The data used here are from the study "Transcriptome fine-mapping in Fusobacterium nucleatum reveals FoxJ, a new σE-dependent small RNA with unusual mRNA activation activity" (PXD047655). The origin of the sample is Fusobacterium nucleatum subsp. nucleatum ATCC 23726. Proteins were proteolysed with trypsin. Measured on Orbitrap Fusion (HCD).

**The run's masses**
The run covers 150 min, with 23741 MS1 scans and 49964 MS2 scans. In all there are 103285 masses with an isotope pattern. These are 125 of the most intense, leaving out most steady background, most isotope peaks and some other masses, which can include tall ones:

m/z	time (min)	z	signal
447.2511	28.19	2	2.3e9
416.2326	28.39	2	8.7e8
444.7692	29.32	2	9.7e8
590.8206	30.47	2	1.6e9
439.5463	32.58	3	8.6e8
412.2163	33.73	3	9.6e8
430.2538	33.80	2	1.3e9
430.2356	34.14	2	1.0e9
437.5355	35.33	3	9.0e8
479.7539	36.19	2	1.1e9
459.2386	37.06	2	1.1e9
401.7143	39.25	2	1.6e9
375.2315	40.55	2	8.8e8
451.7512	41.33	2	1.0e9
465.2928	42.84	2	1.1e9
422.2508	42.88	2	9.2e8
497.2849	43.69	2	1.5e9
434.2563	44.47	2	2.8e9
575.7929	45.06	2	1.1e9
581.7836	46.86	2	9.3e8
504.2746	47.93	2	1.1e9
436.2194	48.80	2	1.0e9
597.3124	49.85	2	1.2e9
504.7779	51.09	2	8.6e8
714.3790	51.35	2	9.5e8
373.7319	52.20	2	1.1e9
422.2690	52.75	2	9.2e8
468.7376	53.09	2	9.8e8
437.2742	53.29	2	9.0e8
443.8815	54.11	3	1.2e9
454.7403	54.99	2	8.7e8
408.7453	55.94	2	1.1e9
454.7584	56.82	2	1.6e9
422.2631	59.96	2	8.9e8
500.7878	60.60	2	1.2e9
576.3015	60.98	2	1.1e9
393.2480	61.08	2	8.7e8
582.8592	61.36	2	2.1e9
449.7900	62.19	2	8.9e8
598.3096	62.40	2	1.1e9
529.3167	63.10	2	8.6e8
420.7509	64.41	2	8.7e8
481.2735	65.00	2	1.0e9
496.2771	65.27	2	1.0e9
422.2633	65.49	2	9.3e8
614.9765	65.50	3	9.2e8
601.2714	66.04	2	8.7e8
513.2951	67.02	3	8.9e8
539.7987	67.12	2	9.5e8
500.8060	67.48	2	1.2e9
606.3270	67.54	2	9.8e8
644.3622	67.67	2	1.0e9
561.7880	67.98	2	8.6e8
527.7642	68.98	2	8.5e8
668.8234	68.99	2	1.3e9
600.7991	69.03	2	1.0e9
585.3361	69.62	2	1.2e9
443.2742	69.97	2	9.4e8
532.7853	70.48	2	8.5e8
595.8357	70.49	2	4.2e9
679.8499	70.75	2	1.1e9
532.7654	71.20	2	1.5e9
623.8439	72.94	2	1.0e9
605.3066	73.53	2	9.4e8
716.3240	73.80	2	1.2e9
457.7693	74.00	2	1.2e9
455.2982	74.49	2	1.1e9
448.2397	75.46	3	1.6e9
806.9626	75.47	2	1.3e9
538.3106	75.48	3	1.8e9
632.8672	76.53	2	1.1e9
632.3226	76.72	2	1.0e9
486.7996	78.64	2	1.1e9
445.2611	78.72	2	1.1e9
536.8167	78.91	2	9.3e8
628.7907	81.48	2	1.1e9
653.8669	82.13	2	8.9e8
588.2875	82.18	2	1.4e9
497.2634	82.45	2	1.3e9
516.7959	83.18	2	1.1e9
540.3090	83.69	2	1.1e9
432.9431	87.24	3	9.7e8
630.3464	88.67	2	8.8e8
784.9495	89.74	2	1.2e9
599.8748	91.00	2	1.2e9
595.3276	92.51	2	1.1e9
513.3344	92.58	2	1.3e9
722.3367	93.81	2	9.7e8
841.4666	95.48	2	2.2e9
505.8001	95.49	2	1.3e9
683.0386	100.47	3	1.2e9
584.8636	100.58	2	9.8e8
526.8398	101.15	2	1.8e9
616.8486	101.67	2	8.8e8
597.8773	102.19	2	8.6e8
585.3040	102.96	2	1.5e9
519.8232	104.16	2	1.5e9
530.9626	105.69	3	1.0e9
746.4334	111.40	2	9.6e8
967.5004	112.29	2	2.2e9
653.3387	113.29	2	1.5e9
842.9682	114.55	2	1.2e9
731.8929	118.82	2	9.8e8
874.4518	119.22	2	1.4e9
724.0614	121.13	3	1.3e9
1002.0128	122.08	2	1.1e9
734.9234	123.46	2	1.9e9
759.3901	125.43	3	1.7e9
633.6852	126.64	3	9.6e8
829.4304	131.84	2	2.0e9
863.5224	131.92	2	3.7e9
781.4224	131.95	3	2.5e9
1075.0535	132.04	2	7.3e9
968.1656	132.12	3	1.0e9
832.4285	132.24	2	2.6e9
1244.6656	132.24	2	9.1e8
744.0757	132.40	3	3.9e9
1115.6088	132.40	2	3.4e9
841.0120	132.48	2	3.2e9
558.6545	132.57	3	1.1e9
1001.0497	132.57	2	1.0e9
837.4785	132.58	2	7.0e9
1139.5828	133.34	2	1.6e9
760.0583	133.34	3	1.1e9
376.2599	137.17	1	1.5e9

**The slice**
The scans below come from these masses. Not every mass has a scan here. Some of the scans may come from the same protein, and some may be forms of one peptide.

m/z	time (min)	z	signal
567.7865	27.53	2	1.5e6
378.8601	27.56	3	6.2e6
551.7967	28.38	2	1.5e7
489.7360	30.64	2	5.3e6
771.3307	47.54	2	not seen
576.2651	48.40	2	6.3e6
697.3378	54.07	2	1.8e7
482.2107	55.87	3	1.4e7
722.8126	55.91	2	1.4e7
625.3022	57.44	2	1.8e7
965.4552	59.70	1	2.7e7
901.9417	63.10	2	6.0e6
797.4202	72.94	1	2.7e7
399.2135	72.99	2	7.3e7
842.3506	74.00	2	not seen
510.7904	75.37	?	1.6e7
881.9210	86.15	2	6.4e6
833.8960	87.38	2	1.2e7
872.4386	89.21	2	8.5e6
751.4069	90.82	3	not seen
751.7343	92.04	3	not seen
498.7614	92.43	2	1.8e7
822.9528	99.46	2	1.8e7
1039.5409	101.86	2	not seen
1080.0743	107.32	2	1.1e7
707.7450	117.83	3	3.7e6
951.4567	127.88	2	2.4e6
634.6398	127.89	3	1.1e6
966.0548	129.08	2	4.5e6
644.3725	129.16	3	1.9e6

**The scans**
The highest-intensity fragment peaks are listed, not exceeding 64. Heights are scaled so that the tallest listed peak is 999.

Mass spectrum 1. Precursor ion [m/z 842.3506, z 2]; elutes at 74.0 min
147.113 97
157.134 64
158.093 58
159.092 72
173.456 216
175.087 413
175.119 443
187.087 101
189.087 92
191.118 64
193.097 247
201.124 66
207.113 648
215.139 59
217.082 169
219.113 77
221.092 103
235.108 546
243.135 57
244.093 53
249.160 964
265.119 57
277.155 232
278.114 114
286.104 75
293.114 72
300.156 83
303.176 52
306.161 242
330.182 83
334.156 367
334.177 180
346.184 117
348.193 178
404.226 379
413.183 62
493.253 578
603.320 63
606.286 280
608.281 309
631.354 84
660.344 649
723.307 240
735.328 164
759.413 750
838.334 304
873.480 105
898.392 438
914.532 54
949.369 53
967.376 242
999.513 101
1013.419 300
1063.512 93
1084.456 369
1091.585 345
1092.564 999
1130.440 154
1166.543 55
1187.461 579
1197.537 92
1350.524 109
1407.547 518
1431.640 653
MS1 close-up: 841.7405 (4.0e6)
Fragment annotation: 175.119 y1 +R; 346.184 y3 +GN; 493.253 y4 +F; 608.281 y5 +D; 723.307 y6 +D; 838.334 y7 +D; 967.376 y8 +E; 1130.440 y9 +Y; 1187.461 y10 +G; 1350.524 y11 +Y; 1407.547 y12 +G; 277.155 b2 +YI; 334.177 b3 +G; 158.093 y1-NH3; 949.369 y8-H2O; 249.160 a2; 278.114 internal-GYG
Best hit: YIGYGYEDDDFGNR
Chance of being right: 99%
Runners-up: nothing close

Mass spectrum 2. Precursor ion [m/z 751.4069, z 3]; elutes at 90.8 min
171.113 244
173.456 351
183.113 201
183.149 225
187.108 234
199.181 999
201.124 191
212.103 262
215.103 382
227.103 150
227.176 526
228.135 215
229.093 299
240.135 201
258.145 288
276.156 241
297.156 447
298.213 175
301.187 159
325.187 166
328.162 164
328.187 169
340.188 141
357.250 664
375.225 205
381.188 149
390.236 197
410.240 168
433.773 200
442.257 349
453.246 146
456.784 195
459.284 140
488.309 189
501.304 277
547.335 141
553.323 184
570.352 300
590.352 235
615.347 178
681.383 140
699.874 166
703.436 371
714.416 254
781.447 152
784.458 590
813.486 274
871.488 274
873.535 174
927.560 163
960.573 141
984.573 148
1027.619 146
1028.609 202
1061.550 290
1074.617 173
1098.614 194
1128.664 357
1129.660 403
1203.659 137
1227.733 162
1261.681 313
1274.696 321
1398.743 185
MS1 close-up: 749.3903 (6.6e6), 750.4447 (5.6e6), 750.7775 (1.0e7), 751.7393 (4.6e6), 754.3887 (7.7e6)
Fragment annotation: 276.156 y2 +EK; 375.225 y3 +V; 488.309 y4 +L; 784.458 y7 +PAQ; 871.488 y8 +S; 984.573 y9 +L; 1098.614 y10 +N; 1261.681 y11 +Y; 1398.743 y12 +H; 699.874 y12++; 171.113 b2 +LG; 258.145 y2-H2O; 1061.550 y20-NH3++; 297.156 internal-PAQ; 328.162 internal-NNV; 381.188 internal-TAAH; 410.240 internal-PAQL
Best hit: LGINNVTAAHYNLSPAQLVEK
Chance of being right: 99%
Runners-up: nothing close

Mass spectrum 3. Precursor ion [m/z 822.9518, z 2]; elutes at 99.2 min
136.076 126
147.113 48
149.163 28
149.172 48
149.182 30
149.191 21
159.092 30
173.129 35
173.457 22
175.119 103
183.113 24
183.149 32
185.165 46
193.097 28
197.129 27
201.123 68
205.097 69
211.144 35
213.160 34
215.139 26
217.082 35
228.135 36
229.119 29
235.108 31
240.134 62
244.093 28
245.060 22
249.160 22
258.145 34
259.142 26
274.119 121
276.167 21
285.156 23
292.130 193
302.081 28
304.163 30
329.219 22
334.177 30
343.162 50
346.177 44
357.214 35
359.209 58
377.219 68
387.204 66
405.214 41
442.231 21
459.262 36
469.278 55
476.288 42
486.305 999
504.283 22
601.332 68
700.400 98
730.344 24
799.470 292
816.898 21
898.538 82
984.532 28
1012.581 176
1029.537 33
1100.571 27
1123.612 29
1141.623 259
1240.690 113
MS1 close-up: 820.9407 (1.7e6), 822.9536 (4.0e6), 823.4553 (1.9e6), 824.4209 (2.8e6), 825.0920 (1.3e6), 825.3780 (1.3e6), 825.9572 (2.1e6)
Fragment annotation: 175.119 y1 +R; 276.167 y2 +T; 486.305 y4 +PI; 601.332 y5 +D; 700.400 y6 +V; 799.470 y7 +V; 898.538 y8 +V; 1012.581 y9 +N; 1141.623 y10 +E; 1240.690 y11 +V; 205.097 b2 +FG; 292.130 b3 +S; 405.214 b4 +L; 504.283 b5 +V; 259.142 y2-NH3; 469.278 y4-NH3; 1123.612 y10-H2O; 274.119 b3-H2O; 387.204 b4-H2O; 730.344 b7-NH3; 377.219 a4; 476.288 a5; 173.129 internal-SL-CO; 183.113 internal-SL-H2O; 183.149 internal-PI-CO; 185.165 internal-LV-CO; 197.129 internal-IT-H2O; 201.123 internal-SL; 211.144 internal-PI; 213.160 internal-LV; 215.139 internal-IT; 229.119 internal-VE; 240.134 internal-GSL-H2O; 244.093 internal-EN; 258.145 internal-GSL; 343.162 internal-VEN; 357.214 internal-GSLV; 442.231 internal-VENV
Best hit: FGSLVENVVVDPITR
Chance of being right: 99%
Runners-up: nothing close

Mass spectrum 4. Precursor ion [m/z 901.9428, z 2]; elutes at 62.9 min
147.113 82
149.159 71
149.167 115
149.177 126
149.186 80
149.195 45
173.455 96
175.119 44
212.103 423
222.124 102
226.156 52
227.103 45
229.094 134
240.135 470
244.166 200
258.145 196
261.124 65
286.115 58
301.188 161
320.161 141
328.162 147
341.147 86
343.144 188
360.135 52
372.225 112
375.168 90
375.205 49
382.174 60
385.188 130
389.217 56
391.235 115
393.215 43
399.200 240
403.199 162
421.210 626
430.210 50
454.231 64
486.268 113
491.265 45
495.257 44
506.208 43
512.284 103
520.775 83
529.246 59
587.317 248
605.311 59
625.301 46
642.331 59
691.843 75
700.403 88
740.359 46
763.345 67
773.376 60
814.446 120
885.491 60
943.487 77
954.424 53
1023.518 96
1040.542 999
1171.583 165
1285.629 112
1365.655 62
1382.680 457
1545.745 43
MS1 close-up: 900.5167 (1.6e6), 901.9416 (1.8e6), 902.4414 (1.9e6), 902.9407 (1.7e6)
Fragment annotation: 147.113 y1 +K; 244.166 y2 +P; 301.188 y3 +G; 372.225 y4 +A; 486.268 y5 +N; 587.317 y6 +T; 700.403 y7 +I; 814.446 y8 +N; 943.487 y9 +E; 1040.542 y10 +P; 520.775 y10++; 1171.583 y11 +M; 1285.629 y12 +N; 1382.680 y13 +P; 691.843 y13++; 1545.745 y14 +Y; 773.376 y14++; 258.145 b2 +EK; 421.210 b3 +Y; 763.345 b6 +PNM; 226.156 y2-H2O; 1023.518 y10-NH3; 1365.655 y13-NH3; 240.135 b2-H2O; 403.199 b3-H2O; 393.215 a3; 212.103 internal-PN; 227.103 internal-PE; 261.124 internal-YP; 341.147 internal-PEN; 343.144 internal-PNM; 375.168 internal-YPN; 389.217 internal-KYP; 454.231 internal-PENI; 506.208 internal-YPNM
Best hit: EKYPNMPENITNAGPK
Chance of being right: 99%
Runners-up: nothing close

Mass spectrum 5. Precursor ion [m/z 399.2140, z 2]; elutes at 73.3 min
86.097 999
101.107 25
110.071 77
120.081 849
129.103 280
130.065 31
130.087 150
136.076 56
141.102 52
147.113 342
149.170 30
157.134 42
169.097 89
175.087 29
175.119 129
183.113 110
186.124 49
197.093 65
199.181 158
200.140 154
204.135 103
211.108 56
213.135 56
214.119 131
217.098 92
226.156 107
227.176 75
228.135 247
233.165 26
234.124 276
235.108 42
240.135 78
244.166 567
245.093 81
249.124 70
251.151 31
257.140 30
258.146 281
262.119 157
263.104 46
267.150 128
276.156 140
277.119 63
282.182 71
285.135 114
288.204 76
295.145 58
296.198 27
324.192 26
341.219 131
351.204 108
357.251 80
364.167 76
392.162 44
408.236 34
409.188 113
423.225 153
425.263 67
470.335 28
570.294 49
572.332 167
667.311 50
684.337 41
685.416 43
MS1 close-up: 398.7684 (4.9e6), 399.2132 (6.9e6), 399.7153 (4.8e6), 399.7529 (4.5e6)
Fragment annotation: 147.113 y1 +K; 204.135 y2 +G; 351.204 y3 +F; 263.104 b2 +FD; 129.103 y1-H2O; 130.087 y1-NH3; 186.124 y2-H2O; 245.093 b2-H2O; 235.108 a2; 86.097 immonium L/I; 101.107 immonium K; 120.081 immonium F
Best hit: FDAIFGK
Chance of being right: 95%
Runners-up: nothing close

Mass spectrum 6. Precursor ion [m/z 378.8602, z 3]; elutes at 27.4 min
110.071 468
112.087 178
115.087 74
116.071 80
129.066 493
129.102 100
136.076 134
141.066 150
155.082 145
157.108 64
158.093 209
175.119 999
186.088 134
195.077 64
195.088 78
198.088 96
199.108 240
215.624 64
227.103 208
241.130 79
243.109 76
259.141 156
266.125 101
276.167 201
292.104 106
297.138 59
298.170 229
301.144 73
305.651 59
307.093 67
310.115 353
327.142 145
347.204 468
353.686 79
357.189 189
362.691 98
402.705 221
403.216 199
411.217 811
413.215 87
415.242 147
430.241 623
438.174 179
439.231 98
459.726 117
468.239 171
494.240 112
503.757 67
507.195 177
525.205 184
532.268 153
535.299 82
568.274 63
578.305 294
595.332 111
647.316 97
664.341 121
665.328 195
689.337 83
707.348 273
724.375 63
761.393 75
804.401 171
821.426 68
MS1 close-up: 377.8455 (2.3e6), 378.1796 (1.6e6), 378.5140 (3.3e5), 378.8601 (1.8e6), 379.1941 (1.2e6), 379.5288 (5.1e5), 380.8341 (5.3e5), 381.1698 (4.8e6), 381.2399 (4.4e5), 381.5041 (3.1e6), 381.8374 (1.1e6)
Fragment annotation: 175.119 y1 +R; 595.332 y4 +YTR; 298.170 y4++; 724.375 y5 +E; 362.691 y5++; 821.426 y6 +P; 411.217 y6++; 468.239 y7++ +N; 503.757 y8++ +A; 532.268 y9++ +G; 129.066 b2 +AG; 157.108 y1-H2O; 158.093 y1-NH3; 415.242 y3-NH3; 578.305 y4-NH3; 707.348 y5-NH3; 353.686 y5-H2O++; 804.401 y6-NH3; 402.705 y6-NH3++; 459.726 y7-NH3++; 186.088 internal-AN; 199.108 internal-PE-CO; 227.103 internal-PE; 243.109 internal-GAN; 647.316 internal-PEYTR; 112.087 immonium R-NH3; 136.076 immonium Y
Best hit: AGANPEYTRR
Chance of being right: 99%
Runners-up: nothing close

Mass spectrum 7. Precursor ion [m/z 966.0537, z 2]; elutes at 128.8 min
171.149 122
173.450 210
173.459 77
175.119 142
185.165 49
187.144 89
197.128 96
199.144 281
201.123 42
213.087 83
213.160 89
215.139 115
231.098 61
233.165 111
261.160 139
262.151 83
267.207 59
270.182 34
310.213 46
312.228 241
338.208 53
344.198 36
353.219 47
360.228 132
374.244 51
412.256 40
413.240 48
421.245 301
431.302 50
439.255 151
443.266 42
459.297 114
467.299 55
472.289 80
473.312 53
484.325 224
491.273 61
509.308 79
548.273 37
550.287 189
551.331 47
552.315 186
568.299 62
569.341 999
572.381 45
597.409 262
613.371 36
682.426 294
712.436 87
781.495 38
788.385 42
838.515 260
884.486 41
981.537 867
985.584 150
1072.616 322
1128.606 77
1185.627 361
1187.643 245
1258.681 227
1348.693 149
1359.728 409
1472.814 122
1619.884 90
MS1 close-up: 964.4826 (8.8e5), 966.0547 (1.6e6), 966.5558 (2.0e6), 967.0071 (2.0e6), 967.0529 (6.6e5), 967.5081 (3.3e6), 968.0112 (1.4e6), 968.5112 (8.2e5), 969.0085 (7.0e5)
Fragment annotation: 175.119 y1 +R; 262.151 y2 +S; 472.289 y4 +PI; 569.341 y5 +P; 682.426 y6 +L; 781.495 y7 +V; 838.515 y8 +G; 985.584 y9 +F; 1072.616 y10 +S; 1187.643 y11 +D; 1258.681 y12 +A; 1359.728 y13 +T; 1472.814 y14 +L; 1619.884 y15 +F; 199.144 b2 +VV; 312.228 b3 +I; 459.297 b4 +F; 572.381 b5 +L; 551.331 y5-H2O; 552.315 y5-NH3; 171.149 a2; 431.302 a4; 185.165 internal-VI-CO; 187.144 internal-LT-CO; 197.128 internal-LT-H2O; 201.123 internal-IS; 213.160 internal-VI; 215.139 internal-LT; 233.165 internal-IF-CO; 261.160 internal-IF; 270.182 internal-GVL; 310.213 internal-VLP; 360.228 internal-VIF; 374.244 internal-IFL; 473.312 internal-VIFL
Best hit: VVIFLTADSFGVLPPISR
Chance of being right: 99%
Runners-up: nothing close

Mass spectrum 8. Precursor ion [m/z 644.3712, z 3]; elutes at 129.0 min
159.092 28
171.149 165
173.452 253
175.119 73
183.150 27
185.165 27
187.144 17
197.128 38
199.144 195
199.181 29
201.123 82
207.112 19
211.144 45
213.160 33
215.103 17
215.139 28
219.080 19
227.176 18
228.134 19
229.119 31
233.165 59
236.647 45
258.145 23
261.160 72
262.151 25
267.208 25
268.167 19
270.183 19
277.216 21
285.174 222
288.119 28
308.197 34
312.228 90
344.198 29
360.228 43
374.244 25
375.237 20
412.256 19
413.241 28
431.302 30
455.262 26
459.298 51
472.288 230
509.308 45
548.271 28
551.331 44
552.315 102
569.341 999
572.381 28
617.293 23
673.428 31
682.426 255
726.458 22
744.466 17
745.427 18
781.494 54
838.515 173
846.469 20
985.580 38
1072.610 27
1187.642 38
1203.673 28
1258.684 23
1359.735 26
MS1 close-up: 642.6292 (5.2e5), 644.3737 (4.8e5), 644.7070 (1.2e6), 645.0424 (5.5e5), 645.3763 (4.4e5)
The same neutral mass as scan 7, at another charge and at about the same time. Shared peaks include scan 7's y6, y7, y8, y9, y10, y11, y12 and y13.
Fragment annotation: 175.119 y1 +R; 262.151 y2 +S; 375.237 y3 +I; 472.288 y4 +P; 236.647 y4++; 569.341 y5 +P; 285.174 y5++; 682.426 y6 +L; 781.494 y7 +V; 838.515 y8 +G; 985.580 y9 +F; 1072.610 y10 +S; 1187.642 y11 +D; 1258.684 y12 +A; 1359.735 y13 +T; 199.144 b2 +VV; 312.228 b3 +I; 459.298 b4 +F; 572.381 b5 +L; 673.428 b6 +T; 744.466 b7 +A; 455.262 y4-NH3; 228.134 y4-NH3++; 551.331 y5-H2O; 552.315 y5-NH3; 726.458 b7-H2O; 171.149 a2; 431.302 a4; 183.150 internal-LP-CO; 185.165 internal-VI-CO; 187.144 internal-LT-CO; 197.128 internal-LT-H2O; 201.123 internal-IS; 211.144 internal-LP; 213.160 internal-VI; 215.139 internal-LT; 233.165 internal-IF-CO; 261.160 internal-IF; 270.183 internal-GVL; 288.119 internal-TAD; 308.197 internal-LPP; 360.228 internal-VIF; 374.244 internal-IFL
Best hit: VVIFLTADSFGVLPPISR
Chance of being right: 99%
Runners-up: nothing close

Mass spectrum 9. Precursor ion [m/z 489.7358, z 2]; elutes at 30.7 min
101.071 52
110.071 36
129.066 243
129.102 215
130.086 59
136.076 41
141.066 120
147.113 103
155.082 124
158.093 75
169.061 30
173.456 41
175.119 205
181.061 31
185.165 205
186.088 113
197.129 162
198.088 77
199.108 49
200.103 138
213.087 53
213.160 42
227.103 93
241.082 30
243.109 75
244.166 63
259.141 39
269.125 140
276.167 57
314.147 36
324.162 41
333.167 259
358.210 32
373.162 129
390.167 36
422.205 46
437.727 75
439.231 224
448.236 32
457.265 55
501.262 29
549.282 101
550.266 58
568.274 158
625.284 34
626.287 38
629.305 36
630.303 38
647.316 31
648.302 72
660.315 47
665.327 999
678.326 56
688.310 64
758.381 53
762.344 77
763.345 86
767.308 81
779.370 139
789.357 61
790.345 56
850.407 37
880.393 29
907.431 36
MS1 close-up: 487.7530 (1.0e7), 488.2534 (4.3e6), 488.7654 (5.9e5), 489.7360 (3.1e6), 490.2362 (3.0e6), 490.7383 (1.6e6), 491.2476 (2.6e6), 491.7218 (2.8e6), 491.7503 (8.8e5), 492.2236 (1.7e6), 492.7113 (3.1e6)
Against scan 6, this peptide measures about 156.10 Da lighter. The peaks in common include that scan's b2 and y1. Moved by the same mass, divided by the ion's charge: scan 6's y4 to 439.231 (y3 here), y5 to 568.274 (y4 here), y6 to 665.327 (y5 here), y6++ to 333.167 (y5++ here).
Fragment annotation: 175.119 y1 +R; 276.167 y2 +T; 439.231 y3 +Y; 568.274 y4 +E; 665.327 y5 +P; 333.167 y5++; 779.370 y6 +N; 850.407 y7 +A; 907.431 y8 +G; 129.066 b2 +AG; 200.103 b3 +A; 314.147 b4 +N; 158.093 y1-NH3; 259.141 y2-NH3; 422.205 y3-NH3; 550.266 y4-H2O; 647.316 y5-H2O; 648.302 y5-NH3; 324.162 y5-H2O++; 762.344 y6-NH3; 101.071 a2; 186.088 internal-AN; 199.108 internal-PE-CO; 227.103 internal-PE; 243.109 internal-GAN; 390.167 internal-PEY; 136.076 immonium Y
Best hit: AGANPEYTR
Chance of being right: 99%
Runners-up: nothing close

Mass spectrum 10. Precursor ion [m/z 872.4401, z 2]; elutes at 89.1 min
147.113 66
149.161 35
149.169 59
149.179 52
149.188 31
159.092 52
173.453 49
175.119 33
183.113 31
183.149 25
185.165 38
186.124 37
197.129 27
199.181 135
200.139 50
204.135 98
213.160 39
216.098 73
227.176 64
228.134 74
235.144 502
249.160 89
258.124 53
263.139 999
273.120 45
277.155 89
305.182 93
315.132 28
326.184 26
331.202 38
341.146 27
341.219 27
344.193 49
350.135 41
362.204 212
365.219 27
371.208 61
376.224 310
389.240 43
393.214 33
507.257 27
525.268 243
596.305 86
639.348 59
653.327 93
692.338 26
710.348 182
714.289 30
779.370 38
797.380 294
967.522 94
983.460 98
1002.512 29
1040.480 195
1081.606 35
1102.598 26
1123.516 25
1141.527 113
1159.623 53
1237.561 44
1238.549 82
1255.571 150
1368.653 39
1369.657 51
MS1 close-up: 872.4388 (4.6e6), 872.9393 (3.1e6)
Fragment annotation: 147.113 y1 +K; 204.135 y2 +G; 305.182 y3 +T; 362.204 y4 +G; 525.268 y5 +Y; 596.305 y6 +A; 653.327 y7 +G; 710.348 y8 +G; 797.380 y9 +S; 983.460 y10 +W; 1040.480 y11 +G; 1141.527 y12 +T; 1255.571 y13 +N; 1368.653 y14 +I; 263.139 b2 +VY; 376.224 b3 +L; 186.124 y2-H2O; 344.193 y4-H2O; 507.257 y5-H2O; 692.338 y8-H2O; 779.370 y9-H2O; 1123.516 y12-H2O; 1237.561 y13-H2O; 1238.549 y13-NH3; 235.144 a2; 199.181 internal-LI-CO; 200.139 internal-IN-CO; 216.098 internal-NT; 227.176 internal-LI; 228.134 internal-IN; 249.160 internal-YL-CO; 273.120 internal-NTG; 277.155 internal-YL; 341.219 internal-LIN; 159.092 immonium W; 1369.657 y14 isotope
Best hit: VYLINTGWSGGAYGTGK
Chance of being right: 99%
Runners-up: nothing close

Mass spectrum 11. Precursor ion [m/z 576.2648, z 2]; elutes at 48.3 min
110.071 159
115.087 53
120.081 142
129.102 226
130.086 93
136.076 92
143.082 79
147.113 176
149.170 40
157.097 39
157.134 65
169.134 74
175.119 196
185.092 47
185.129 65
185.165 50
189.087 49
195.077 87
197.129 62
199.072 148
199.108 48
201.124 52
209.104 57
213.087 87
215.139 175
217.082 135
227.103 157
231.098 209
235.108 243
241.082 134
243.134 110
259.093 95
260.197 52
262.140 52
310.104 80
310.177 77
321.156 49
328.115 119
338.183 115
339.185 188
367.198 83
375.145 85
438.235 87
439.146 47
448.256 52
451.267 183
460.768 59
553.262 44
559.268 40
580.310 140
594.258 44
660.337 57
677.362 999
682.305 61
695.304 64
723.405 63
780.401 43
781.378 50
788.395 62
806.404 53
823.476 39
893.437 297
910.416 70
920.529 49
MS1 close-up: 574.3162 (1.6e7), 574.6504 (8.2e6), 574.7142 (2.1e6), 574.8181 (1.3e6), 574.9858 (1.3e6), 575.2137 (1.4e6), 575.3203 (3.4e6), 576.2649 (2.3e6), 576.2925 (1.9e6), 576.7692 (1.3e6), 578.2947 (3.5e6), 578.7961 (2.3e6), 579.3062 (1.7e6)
Fragment annotation: 175.119 y1 +R; 338.183 y2 +Y; 451.267 y3 +I; 580.310 y4 +E; 677.362 y5 +P; 339.185 y5++; 806.404 y6 +E; 893.437 y7 +S; 259.093 b2 +EE; 321.156 y2-NH3; 660.337 y5-NH3; 788.395 y6-H2O; 241.082 b2-H2O; 328.115 b3-H2O; 231.098 a2; 189.087 internal-ES-CO; 199.072 internal-ES-H2O; 199.108 internal-EP-CO; 215.139 internal-EI-CO; 217.082 internal-ES; 227.103 internal-EP; 243.134 internal-EI; 136.076 immonium Y
Best hit: EESEPEIYR
Chance of being right: 99%
Runners-up: nothing close

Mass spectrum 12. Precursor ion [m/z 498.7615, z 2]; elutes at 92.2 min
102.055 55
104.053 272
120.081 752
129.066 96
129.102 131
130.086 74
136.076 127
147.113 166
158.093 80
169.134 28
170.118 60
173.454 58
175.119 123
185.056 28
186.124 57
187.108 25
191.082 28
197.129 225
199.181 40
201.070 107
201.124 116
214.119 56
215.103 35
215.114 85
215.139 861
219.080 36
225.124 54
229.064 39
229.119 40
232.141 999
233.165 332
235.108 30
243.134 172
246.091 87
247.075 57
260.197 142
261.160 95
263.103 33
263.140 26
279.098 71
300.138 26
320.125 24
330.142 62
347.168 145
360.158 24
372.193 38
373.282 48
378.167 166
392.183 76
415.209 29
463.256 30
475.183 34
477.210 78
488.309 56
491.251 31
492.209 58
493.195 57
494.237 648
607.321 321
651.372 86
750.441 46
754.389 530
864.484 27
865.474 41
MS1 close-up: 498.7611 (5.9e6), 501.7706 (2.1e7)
Fragment annotation: 175.119 y1 +R; 232.141 y2 +G; 347.168 y3 +D; 494.237 y4 +F; 607.321 y5 +I; 754.389 y6 +F; 243.134 b2 +EI; 158.093 y1-NH3; 215.114 y2-NH3; 330.142 y3-NH3; 477.210 y4-NH3; 225.124 b2-H2O; 372.193 b3-H2O; 102.055 a1; 215.139 a2; 233.165 internal-IF-CO; 235.108 internal-FD-CO; 261.160 internal-IF; 263.103 internal-FD; 320.125 internal-FDG; 120.081 immonium F
Best hit: EIFIFDGR
Chance of being right: 99%
Runners-up: nothing close
Another precursor seems to contribute: MNVYDIIK, charge 2, m/z 498.27; its peaks: 147.113 y1; 246.091 b2; 260.197 y2; 373.282 y3; 488.309 y4; 651.372 y5; 750.441 y6; 864.484 y7

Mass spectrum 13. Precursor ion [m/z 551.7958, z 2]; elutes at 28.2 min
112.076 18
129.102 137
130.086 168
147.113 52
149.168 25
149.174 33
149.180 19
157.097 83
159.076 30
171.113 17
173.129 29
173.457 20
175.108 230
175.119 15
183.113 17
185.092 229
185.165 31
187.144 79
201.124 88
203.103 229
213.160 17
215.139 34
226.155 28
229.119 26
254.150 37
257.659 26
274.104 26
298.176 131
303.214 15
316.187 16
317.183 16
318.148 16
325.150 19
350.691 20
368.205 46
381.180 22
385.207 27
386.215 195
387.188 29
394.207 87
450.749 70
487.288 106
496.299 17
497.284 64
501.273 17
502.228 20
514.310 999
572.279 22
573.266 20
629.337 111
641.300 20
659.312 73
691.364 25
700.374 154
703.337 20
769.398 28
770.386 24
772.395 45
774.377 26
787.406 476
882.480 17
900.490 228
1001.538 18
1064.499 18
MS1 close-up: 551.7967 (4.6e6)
Fragment annotation: 147.113 y1 +K; 303.214 y2 +R; 514.310 y4 +PN; 629.337 y5 +D; 700.374 y6 +A; 350.691 y6++; 787.406 y7 +S; 394.207 y7++; 900.490 y8 +L; 450.749 y8++; 1001.538 y9 +T; 501.273 y9++; 203.103 b2 +TT; 316.187 b3 +L; 129.102 y1-H2O; 130.086 y1-NH3; 496.299 y4-H2O; 497.284 y4-NH3; 769.398 y7-H2O; 770.386 y7-NH3; 882.480 y8-H2O; 185.092 b2-H2O; 298.176 b3-H2O; 385.207 b4-H2O; 175.108 a2; 159.076 internal-SA; 173.129 internal-LS-CO; 183.113 internal-LS-H2O; 187.144 internal-TL-CO; 201.124 internal-LS; 215.139 internal-TL; 274.104 internal-SAD; 368.205 internal-PNR; 387.188 internal-LSAD
Best hit: TTLSADPNRK
Chance of being right: 99%
Runners-up: nothing close

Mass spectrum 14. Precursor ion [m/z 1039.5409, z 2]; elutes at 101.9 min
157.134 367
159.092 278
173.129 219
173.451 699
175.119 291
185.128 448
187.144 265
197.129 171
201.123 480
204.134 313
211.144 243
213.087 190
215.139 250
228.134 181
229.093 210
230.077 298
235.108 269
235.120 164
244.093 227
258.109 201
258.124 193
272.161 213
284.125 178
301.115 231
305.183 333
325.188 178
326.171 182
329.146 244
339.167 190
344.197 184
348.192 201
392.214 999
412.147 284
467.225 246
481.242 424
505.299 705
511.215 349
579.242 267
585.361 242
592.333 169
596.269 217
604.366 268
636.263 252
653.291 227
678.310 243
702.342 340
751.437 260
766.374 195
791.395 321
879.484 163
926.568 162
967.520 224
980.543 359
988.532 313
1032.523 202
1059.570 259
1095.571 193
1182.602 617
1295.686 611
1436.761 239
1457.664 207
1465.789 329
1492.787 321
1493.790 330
Fragment annotation: 204.134 y2 +GK; 305.183 y3 +T; 392.214 y4 +S; 505.299 y5 +I; 604.366 y6 +V; 751.437 y7 +F; 980.543 y10 +TGA; 1095.571 y11 +D; 1182.602 y12 +S; 1295.686 y13 +L; 1465.789 y15 +GI; 185.128 b2 +AL; 467.225 b5-NH3; 596.269 b6-NH3; 653.291 b7-NH3; 766.374 b8-NH3; 157.134 a2; 301.115 internal-NEG
Best hit: ALANNEGILSDTGAFVISTGK
Chance of being right: 99%
Runners-up: nothing close

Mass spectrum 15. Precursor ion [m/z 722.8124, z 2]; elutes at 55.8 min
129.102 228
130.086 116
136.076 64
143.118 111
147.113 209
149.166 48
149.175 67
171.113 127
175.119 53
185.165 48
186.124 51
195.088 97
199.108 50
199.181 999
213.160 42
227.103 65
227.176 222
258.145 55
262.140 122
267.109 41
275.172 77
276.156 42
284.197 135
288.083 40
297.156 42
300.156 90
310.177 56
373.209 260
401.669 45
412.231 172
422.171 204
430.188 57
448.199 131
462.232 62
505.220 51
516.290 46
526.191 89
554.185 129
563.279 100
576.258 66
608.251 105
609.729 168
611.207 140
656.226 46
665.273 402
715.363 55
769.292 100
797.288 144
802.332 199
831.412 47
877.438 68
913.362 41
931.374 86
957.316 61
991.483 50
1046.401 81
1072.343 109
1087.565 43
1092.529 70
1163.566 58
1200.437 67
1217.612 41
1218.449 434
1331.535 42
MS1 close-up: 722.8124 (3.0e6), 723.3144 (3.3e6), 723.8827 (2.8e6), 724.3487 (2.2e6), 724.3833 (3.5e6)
Fragment annotation: 147.113 y1 +K; 262.140 y2 +D; 422.171 y3 +C(+57.02); 608.251 y4 +W; 665.273 y5 +G; 802.332 y6 +H; 401.669 y6++; 931.374 y7 +E; 1046.401 y8 +D; 1218.449 y10 +GD; 609.729 y10++; 1331.535 y11 +I; 227.176 b2 +LI; 284.197 b3 +G; 129.102 y1-H2O; 130.086 y1-NH3; 913.362 y7-H2O; 1200.437 y10-H2O; 199.181 a2; 143.118 internal-IG-CO; 171.113 internal-IG; 195.088 internal-HG; 267.109 internal-EH; 288.083 internal-GDD
Best hit: LIGDDEHGWC(+57.02)DK
Chance of being right: 99%
Runners-up: nothing close

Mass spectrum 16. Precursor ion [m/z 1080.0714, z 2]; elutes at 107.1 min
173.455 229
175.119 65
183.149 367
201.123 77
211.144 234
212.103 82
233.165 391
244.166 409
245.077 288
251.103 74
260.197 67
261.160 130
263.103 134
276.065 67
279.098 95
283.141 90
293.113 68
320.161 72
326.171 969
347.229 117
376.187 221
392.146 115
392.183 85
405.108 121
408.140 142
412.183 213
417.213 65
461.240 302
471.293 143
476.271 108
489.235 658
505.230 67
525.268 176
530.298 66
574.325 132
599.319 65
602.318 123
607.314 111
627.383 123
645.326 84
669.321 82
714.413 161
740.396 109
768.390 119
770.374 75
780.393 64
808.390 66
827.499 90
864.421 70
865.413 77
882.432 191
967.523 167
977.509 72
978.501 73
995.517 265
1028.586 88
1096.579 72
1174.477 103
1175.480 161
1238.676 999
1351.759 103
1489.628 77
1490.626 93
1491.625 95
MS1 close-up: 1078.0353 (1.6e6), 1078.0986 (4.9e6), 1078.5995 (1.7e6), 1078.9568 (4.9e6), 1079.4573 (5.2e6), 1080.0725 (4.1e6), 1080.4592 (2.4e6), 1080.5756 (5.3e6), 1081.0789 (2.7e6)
Fragment annotation: 244.166 y2 +PK; 471.293 y5 +GGI; 627.383 y7 +GV; 714.413 y8 +S; 827.499 y9 +L; 1238.676 y13; 1351.759 y14 +I; 320.161 b3 +VGY; 417.213 b4 +P; 530.298 b5 +I; 645.326 b6 +D; 808.390 b7 +Y; 780.393 a7; 283.141 internal-PNA; 326.171 internal-PID; 392.183 internal-IDY; 412.183 internal-PNAE; 489.235 internal-YPID; 525.268 internal-PNAEL; 602.318 internal-PIDYI
Best hit: VGYPIDYIPNAELSGVGGIPK
Chance of being right: 99%
Runners-up: nothing close
Another precursor seems to contribute: LFDEYSDIC(+57.02)DEYMESLK, charge 2, m/z 1078.96; its peaks: 260.197 y2; 261.160 b2; 347.229 y3; 376.187 b3; 476.271 y4; 505.230 b4; 607.314 y5; 770.374 y6; 1174.477 y9; 1489.628 y12

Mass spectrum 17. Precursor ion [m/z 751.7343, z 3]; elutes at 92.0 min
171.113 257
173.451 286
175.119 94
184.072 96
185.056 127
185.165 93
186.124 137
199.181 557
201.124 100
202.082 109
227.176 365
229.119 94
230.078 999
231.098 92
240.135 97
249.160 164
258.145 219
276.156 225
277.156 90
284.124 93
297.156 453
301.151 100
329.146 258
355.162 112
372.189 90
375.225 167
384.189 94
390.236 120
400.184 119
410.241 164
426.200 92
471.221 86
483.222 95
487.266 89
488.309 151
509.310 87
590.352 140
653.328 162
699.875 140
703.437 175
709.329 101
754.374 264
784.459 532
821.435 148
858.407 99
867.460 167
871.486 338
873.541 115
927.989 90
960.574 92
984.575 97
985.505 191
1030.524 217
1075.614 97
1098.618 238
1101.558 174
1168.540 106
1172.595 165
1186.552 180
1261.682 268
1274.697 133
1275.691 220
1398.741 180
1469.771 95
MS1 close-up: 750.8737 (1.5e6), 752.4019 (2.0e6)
Compared with scan 2, the neutral mass is about 0.98 Da heavier. Recurring here: scan 2's y4, y7, y8, y9, y10, y11, y12 and y12++.
Fragment annotation: 276.156 y2 +EK; 375.225 y3 +V; 488.309 y4 +L; 784.459 y7 +PAQ; 871.486 y8 +S; 984.575 y9 +L; 1098.618 y10 +N; 1261.682 y11 +Y; 1398.741 y12 +H; 699.875 y12++; 1469.771 y13 +A; 821.435 y15++ +TA; 927.989 y17++ +NV; 985.505 y18++ +N(+0.98); 171.113 b2 +LG; 258.145 y2-H2O; 297.156 internal-PAQ; 329.146 internal-N(+0.98)NV; 384.189 internal-SPAQ; 400.184 internal-GIN(+0.98)N; 410.241 internal-PAQL; 509.310 internal-PAQLV
Best hit: LGIN(+0.98)NVTAAHYNLSPAQLVEK
Chance of being right: 90%
Runners-up: LGINN(+0.98)VTAAHYNLSPAQLVEK (confidence 10%)
These differ only in where the modification sits.

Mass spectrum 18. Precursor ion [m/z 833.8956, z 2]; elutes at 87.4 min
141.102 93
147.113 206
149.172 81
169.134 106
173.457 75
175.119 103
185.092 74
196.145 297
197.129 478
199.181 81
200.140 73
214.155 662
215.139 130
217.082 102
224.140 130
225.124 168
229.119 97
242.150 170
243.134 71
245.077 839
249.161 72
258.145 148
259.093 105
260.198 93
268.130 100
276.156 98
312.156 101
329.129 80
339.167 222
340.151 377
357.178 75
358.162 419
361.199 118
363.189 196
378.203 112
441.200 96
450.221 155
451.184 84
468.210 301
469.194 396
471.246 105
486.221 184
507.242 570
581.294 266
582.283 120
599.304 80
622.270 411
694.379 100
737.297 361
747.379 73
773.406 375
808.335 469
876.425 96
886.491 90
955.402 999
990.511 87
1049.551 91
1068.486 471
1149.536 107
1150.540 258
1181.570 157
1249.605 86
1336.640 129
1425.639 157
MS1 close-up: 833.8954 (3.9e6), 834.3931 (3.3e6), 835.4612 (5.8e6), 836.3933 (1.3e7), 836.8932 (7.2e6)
Fragment annotation: 147.113 y1 +K; 276.156 y2 +E; 363.189 y3 +S; 450.221 y4 +S; 507.242 y5 +G; 622.270 y6 +D; 737.297 y7 +D; 808.335 y8 +A; 955.402 y9 +F; 1068.486 y10 +I; 1181.570 y11 +L; 1425.639 y13 +DE; 242.150 b2 +QI; 357.178 b3 +D; 486.221 b4 +E; 599.304 b5 +L; 258.145 y2-H2O; 224.140 b2-H2O; 225.124 b2-NH3; 339.167 b3-H2O; 340.151 b3-NH3; 468.210 b4-H2O; 469.194 b4-NH3; 581.294 b5-H2O; 582.283 b5-NH3; 694.379 b6-H2O; 214.155 a2; 215.139 internal-EL-CO; 217.082 internal-SE; 229.119 internal-ID; 243.134 internal-EL; 245.077 internal-DE; 358.162 internal-IDE; 471.246 internal-IDEL
Best hit: QIDELIFADDGSSEK
Chance of being right: 99%
Runners-up: nothing close
Another precursor seems to contribute: APC(+57.02)SVC(+57.02)IETGVEWR, charge 2, m/z 832.38; its peaks: 175.119 y1; 329.129 b3; 361.199 y2; 747.379 y6; 876.425 y7; 1149.536 y9

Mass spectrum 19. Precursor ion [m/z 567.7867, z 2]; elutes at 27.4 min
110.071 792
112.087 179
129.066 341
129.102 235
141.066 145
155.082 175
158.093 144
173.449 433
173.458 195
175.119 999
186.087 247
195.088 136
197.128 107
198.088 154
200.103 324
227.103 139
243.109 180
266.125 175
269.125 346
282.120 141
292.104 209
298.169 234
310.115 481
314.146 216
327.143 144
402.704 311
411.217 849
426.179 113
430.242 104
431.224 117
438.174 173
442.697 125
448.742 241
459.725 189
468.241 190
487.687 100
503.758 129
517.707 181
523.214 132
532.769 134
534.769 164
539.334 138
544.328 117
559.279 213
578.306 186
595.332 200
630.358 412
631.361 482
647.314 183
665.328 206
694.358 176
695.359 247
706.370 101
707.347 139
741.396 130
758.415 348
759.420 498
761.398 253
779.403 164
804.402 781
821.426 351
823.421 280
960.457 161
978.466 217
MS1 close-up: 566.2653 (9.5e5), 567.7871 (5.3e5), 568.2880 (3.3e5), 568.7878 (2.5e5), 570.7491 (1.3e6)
The same neutral mass as scan 6, at another charge and at about the same time. Recurring here: scan 6's b2, y1, y4, y6, y6++, y7++ and y8++.
Fragment annotation: 175.119 y1 +R; 595.332 y4 +YTR; 821.426 y6 +PE; 411.217 y6++; 468.241 y7++ +N; 503.758 y8++ +A; 129.066 b2 +AG; 200.103 b3 +A; 314.146 b4 +N; 960.457 b9; 158.093 y1-NH3; 578.306 y4-NH3; 706.370 y5-H2O; 707.347 y5-NH3; 804.402 y6-NH3; 402.704 y6-NH3++; 459.725 y7-NH3++; 523.214 b6-NH3; 559.279 prec-NH3++; 243.109 internal-GAN; 647.314 internal-PEYTR; 112.087 immonium R-NH3
Best hit: AGANPEYTRR
Chance of being right: 99%
Runners-up: nothing close

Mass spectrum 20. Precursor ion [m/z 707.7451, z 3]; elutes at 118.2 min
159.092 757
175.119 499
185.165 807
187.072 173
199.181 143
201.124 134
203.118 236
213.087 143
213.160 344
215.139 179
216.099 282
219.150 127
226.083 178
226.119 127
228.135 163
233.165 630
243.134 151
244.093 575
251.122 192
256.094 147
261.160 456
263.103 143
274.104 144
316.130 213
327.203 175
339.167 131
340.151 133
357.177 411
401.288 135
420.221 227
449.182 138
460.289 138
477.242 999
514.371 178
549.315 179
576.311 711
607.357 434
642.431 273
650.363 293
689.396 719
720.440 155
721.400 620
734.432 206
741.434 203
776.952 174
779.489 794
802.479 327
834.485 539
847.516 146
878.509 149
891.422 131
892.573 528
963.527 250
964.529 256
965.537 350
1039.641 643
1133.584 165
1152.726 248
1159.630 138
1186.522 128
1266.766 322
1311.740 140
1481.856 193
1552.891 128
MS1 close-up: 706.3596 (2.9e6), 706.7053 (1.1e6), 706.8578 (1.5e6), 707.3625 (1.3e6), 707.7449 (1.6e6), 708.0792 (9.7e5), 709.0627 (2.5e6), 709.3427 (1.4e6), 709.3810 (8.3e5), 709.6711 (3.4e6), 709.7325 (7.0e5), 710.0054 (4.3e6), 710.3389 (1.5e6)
Fragment annotation: 175.119 y1 +R; 401.288 y3 +LI; 514.371 y4 +L; 642.431 y5 +Q; 779.489 y6 +H; 892.573 y7 +I; 1039.641 y8 +F; 1152.726 y9 +L; 1266.766 y10 +N; 1481.856 y12 +SQ; 741.434 y12++; 1552.891 y13 +A; 776.952 y13++; 213.160 b2 +VI; 327.203 b3 +N; 965.537 b17-NH3++; 185.165 a2; 339.167 internal-INE-H2O; 357.177 internal-INE
Best hit: VINELASQNLFIHQLLIR
Chance of being right: 99%
Runners-up: nothing close

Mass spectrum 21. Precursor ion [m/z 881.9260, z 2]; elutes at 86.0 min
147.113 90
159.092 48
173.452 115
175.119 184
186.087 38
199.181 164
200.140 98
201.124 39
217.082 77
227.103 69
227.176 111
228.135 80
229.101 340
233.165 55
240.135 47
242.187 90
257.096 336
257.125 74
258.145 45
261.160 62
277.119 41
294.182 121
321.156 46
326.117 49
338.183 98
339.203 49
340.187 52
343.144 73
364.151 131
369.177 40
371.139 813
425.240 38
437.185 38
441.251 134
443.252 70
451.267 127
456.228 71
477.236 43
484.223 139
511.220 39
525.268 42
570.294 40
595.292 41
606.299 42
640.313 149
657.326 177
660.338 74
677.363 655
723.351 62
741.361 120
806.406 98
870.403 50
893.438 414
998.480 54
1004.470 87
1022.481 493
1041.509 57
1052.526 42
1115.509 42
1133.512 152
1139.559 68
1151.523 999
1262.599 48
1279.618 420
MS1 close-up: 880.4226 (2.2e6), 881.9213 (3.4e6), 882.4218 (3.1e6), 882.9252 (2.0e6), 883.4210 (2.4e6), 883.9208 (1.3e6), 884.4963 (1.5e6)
Compared with scan 11, this peptide measures about 611.32 Da heavier. Recurring here: scan 11's y1, y2, y3, y5, y6 and y7. Shifted by that mass: that scan's b2 to 870.403 (b7 here).
Fragment annotation: 175.119 y1 +R; 338.183 y2 +Y; 451.267 y3 +I; 677.363 y5 +PE; 806.406 y6 +E; 893.438 y7 +S; 1022.481 y8 +E; 1151.523 y9 +E; 1279.618 y10 +K; 640.313 y10++; 257.096 b2 +C(+39.99)I; 371.139 b3 +N; 484.223 b4 +L; 741.361 b6 +KE; 870.403 b7 +E; 321.156 y2-NH3; 660.338 y5-NH3; 1004.470 y8-H2O; 1133.512 y9-H2O; 1262.599 y10-NH3; 595.292 b5-NH3; 723.351 b6-H2O; 229.101 a2; 343.144 a3; 456.228 a4; 200.140 internal-IN-CO; 217.082 internal-ES; 227.103 internal-EP; 228.135 internal-IN; 240.135 internal-KE-H2O; 242.187 internal-LK; 258.145 internal-KE; 340.187 internal-PEI
Best hit: C(+39.99)INLKEESEPEIYR
Chance of being right: 75%
Runners-up: nothing close

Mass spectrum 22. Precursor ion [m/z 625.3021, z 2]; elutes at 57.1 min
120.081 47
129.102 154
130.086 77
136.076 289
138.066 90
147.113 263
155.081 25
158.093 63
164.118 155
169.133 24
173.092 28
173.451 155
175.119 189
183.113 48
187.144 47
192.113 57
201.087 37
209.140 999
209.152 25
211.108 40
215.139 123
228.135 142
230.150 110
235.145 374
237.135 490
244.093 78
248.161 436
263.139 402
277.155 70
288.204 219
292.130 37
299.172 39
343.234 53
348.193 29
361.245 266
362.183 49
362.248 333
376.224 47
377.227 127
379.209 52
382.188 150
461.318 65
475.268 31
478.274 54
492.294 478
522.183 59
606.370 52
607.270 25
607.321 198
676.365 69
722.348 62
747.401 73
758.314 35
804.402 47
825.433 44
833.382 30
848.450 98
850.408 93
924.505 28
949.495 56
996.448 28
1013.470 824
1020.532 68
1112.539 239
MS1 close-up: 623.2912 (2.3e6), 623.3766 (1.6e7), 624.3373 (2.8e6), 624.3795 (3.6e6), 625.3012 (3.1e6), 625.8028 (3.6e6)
Fragment annotation: 175.119 y1 +R; 379.209 y3 +GF; 492.294 y4 +I; 607.321 y5 +D; 722.348 y6 +D; 850.408 y7 +Q; 1013.470 y8 +Y; 1112.539 y9 +V; 237.135 b2 +HV; 758.314 b6; 158.093 y1-NH3; 362.183 y3-NH3; 475.268 y4-NH3; 833.382 y7-NH3; 996.448 y8-NH3; 382.188 b3-H2O; 209.140 a2; 235.145 internal-VY-CO; 244.093 internal-QD; 263.139 internal-VY; 292.130 internal-YQ; 522.183 internal-YQDD; 120.081 immonium F; 136.076 immonium Y
Best hit: HVYQDDIGFR
Chance of being right: 99%
Runners-up: nothing close

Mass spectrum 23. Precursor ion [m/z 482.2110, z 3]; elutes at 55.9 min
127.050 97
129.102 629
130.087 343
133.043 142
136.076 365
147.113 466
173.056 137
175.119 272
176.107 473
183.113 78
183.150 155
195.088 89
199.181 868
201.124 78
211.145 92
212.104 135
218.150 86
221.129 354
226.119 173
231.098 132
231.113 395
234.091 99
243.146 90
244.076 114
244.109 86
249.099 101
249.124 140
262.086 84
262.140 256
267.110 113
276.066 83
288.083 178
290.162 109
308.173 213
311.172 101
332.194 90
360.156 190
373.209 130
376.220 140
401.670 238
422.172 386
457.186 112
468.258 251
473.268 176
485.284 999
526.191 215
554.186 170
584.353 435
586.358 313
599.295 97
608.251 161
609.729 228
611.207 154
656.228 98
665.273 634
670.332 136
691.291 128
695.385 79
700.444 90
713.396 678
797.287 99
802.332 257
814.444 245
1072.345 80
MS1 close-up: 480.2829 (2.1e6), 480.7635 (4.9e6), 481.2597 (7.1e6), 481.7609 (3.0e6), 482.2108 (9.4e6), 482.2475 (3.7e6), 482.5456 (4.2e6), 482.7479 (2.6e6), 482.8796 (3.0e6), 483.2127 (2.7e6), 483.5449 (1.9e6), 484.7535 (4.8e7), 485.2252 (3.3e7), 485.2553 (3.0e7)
The same neutral mass as scan 15, in a different charge state and at about the same time. The peaks in common include scan 15's y1, y2, y3, y4, y5, y6, y6++ and y10++.
Fragment annotation: 147.113 y1 +K; 262.140 y2 +D; 422.172 y3 +C(+57.02); 608.251 y4 +W; 665.273 y5 +G; 802.332 y6 +H; 401.670 y6++; 609.729 y10++; 129.102 y1-H2O; 130.087 y1-NH3; 457.186 y7-H2O++; 199.181 a2; 288.083 internal-GDD; 133.043 immonium C(cam)
Best hit: LIGDDEHGWC(+57.02)DK
Chance of being right: 99%
Runners-up: nothing close
Another precursor seems to contribute: FTEVPNVR, charge 2, m/z 481.26; its peaks: 175.119 y1; 249.124 b2; 485.284 y4; 584.353 y5; 713.396 y6; 814.444 y7

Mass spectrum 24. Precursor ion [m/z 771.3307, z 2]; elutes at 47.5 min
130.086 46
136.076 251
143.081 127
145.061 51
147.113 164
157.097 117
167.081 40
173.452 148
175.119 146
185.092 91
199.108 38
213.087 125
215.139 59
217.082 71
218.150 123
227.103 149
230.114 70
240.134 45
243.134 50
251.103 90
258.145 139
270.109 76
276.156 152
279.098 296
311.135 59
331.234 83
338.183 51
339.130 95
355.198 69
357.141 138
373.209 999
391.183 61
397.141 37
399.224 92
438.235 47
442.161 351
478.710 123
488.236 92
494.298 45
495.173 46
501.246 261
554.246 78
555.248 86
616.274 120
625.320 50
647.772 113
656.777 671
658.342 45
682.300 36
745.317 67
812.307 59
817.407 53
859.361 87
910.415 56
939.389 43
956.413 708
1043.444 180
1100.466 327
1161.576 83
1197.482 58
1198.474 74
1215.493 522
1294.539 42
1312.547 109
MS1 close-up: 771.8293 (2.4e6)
Fragment annotation: 175.119 y1 +R; 338.183 y2 +Y; 501.246 y3 +Y; 616.274 y4 +D; 745.317 y5 +E; 859.361 y6 +N; 956.413 y7 +P; 478.710 y7++; 1043.444 y8 +S; 1100.466 y9 +G; 1215.493 y10 +N(+0.98); 1312.547 y11 +P; 656.777 y11++; 143.081 b2 +AA; 230.114 b3 +S; 939.389 y7-NH3; 1197.482 y10-H2O; 1198.474 y10-NH3; 1294.539 y11-H2O; 647.772 y11-H2O++; 145.061 internal-GS; 157.097 internal-SP-CO; 167.081 internal-SP-H2O; 185.092 internal-SP; 213.087 internal-PN(+0.98); 251.103 internal-DY-CO; 270.109 internal-PN(+0.98)G; 279.098 internal-DY; 357.141 internal-SPN(+0.98)G; 442.161 internal-DYY; 136.076 immonium Y
Best hit: AASPN(+0.98)GSPNEDYYR
Chance of being right: 99%
Runners-up: nothing close

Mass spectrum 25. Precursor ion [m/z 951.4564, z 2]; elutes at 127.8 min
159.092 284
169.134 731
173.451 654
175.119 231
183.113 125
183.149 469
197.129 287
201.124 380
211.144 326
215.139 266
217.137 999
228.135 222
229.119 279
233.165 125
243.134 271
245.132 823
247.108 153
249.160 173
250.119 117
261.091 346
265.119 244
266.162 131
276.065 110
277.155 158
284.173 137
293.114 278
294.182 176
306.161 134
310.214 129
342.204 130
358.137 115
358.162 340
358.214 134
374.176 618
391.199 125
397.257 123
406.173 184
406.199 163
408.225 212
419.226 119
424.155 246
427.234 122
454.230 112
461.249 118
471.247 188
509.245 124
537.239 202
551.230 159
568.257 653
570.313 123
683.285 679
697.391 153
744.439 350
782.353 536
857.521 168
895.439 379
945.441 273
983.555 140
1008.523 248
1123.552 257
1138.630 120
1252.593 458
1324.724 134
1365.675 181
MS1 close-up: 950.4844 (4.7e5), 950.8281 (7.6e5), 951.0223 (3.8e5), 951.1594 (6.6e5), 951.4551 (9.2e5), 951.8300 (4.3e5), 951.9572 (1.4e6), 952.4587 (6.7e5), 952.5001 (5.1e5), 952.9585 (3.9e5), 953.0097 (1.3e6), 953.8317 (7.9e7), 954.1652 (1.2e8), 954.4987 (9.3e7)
Fragment annotation: 294.182 y2 +FK; 408.225 y3 +N; 568.257 y4 +C(+57.02); 683.285 y5 +D; 782.353 y6 +V; 895.439 y7 +L; 1008.523 y8 +L; 1123.552 y9 +D; 1252.593 y10 +E; 1365.675 y11 +I; 245.132 b2 +LM; 374.176 b3 +E; 537.239 b4 +Y; 277.155 y2-NH3; 391.199 y3-NH3; 551.230 y4-NH3; 217.137 a2; 509.245 a4; 201.124 internal-DL-CO; 215.139 internal-IE-CO; 229.119 internal-DL; 243.134 internal-IE; 261.091 internal-ME; 265.119 internal-EY-CO; 276.065 internal-DC(+57.02); 293.114 internal-EY; 342.204 internal-DLL; 358.162 internal-IED; 406.199 internal-EYI; 424.155 internal-MEY; 471.247 internal-IEDL
Best hit: LMEYIEDLLVDC(+57.02)NFK
Chance of being right: 99%
Runners-up: nothing close

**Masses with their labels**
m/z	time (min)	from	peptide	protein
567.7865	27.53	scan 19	AGANPEYTRR	pckA
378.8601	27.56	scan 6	AGANPEYTRR	pckA
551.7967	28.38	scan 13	TTLSADPNRK	pckA
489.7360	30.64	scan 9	AGANPEYTR	pckA
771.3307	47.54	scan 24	AASPN(+0.98)GSPNEDYYR	Glycosyltransferase, group 2 family protein (D5RBH2)
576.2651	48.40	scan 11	EESEPEIYR	pckA
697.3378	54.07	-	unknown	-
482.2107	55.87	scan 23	LIGDDEHGWC(+57.02)DK	pckA
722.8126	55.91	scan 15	LIGDDEHGWC(+57.02)DK	pckA
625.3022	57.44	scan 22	HVYQDDIGFR	Glycosyltransferase, group 2 family protein (D5RBH2)
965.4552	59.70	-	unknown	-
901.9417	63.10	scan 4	EKYPNMPENITNAGPK	pckA
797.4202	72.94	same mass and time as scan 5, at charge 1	FDAIFGK	pckA
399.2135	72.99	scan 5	FDAIFGK	pckA
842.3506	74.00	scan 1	YIGYGYEDDDFGNR	Glycosyltransferase, group 2 family protein (D5RBH2)
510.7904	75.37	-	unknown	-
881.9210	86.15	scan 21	C(+39.99)INLKEESEPEIYR (uncertain)	pckA, if the peptide is right
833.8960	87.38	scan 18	QIDELIFADDGSSEK	Glycosyltransferase, group 2 family protein (D5RBH2)
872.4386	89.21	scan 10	VYLINTGWSGGAYGTGK	pckA
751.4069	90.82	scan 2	LGINNVTAAHYNLSPAQLVEK	pckA
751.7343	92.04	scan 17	LGIN(+0.98)NVTAAHYNLSPAQLVEK (site uncertain)	pckA
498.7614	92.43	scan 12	EIFIFDGR	pckA
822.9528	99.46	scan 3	FGSLVENVVVDPITR	pckA
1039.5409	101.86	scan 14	ALANNEGILSDTGAFVISTGK	pckA
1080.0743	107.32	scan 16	VGYPIDYIPNAELSGVGGIPK	pckA
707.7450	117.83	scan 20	VINELASQNLFIHQLLIR	pckA
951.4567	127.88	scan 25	LMEYIEDLLVDC(+57.02)NFK	Glycosyltransferase, group 2 family protein (D5RBH2)
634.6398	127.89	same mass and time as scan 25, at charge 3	LMEYIEDLLVDC(+57.02)NFK	Glycosyltransferase, group 2 family protein (D5RBH2)
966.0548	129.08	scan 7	VVIFLTADSFGVLPPISR	pckA
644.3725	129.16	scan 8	VVIFLTADSFGVLPPISR	pckA

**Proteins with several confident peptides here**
- Scans 1, 18, 22, 24 and 25: 5 peptides of Glycosyltransferase, group 2 family protein (HMPREF0397_0557, D5RBH2). These scans cover residues 31-60, 63-72, 204-217 and 241-254 of its 286 residues.
- Scans 2, 3, 4, 5, 6, 7, 8, 9, 10, 11, 12, 13, 14, 15, 16, 17, 19, 20 and 23: 15 peptides of Phosphoenolpyruvate carboxykinase (ATP) (pckA, Q8REI2). These scans cover residues 7-48, 82-88, 97-114, 117-134, 235-256, 274-282, 286-300, 315-353, 416-432 and 507-522 of its 525 residues. Scan 21 may belong here too.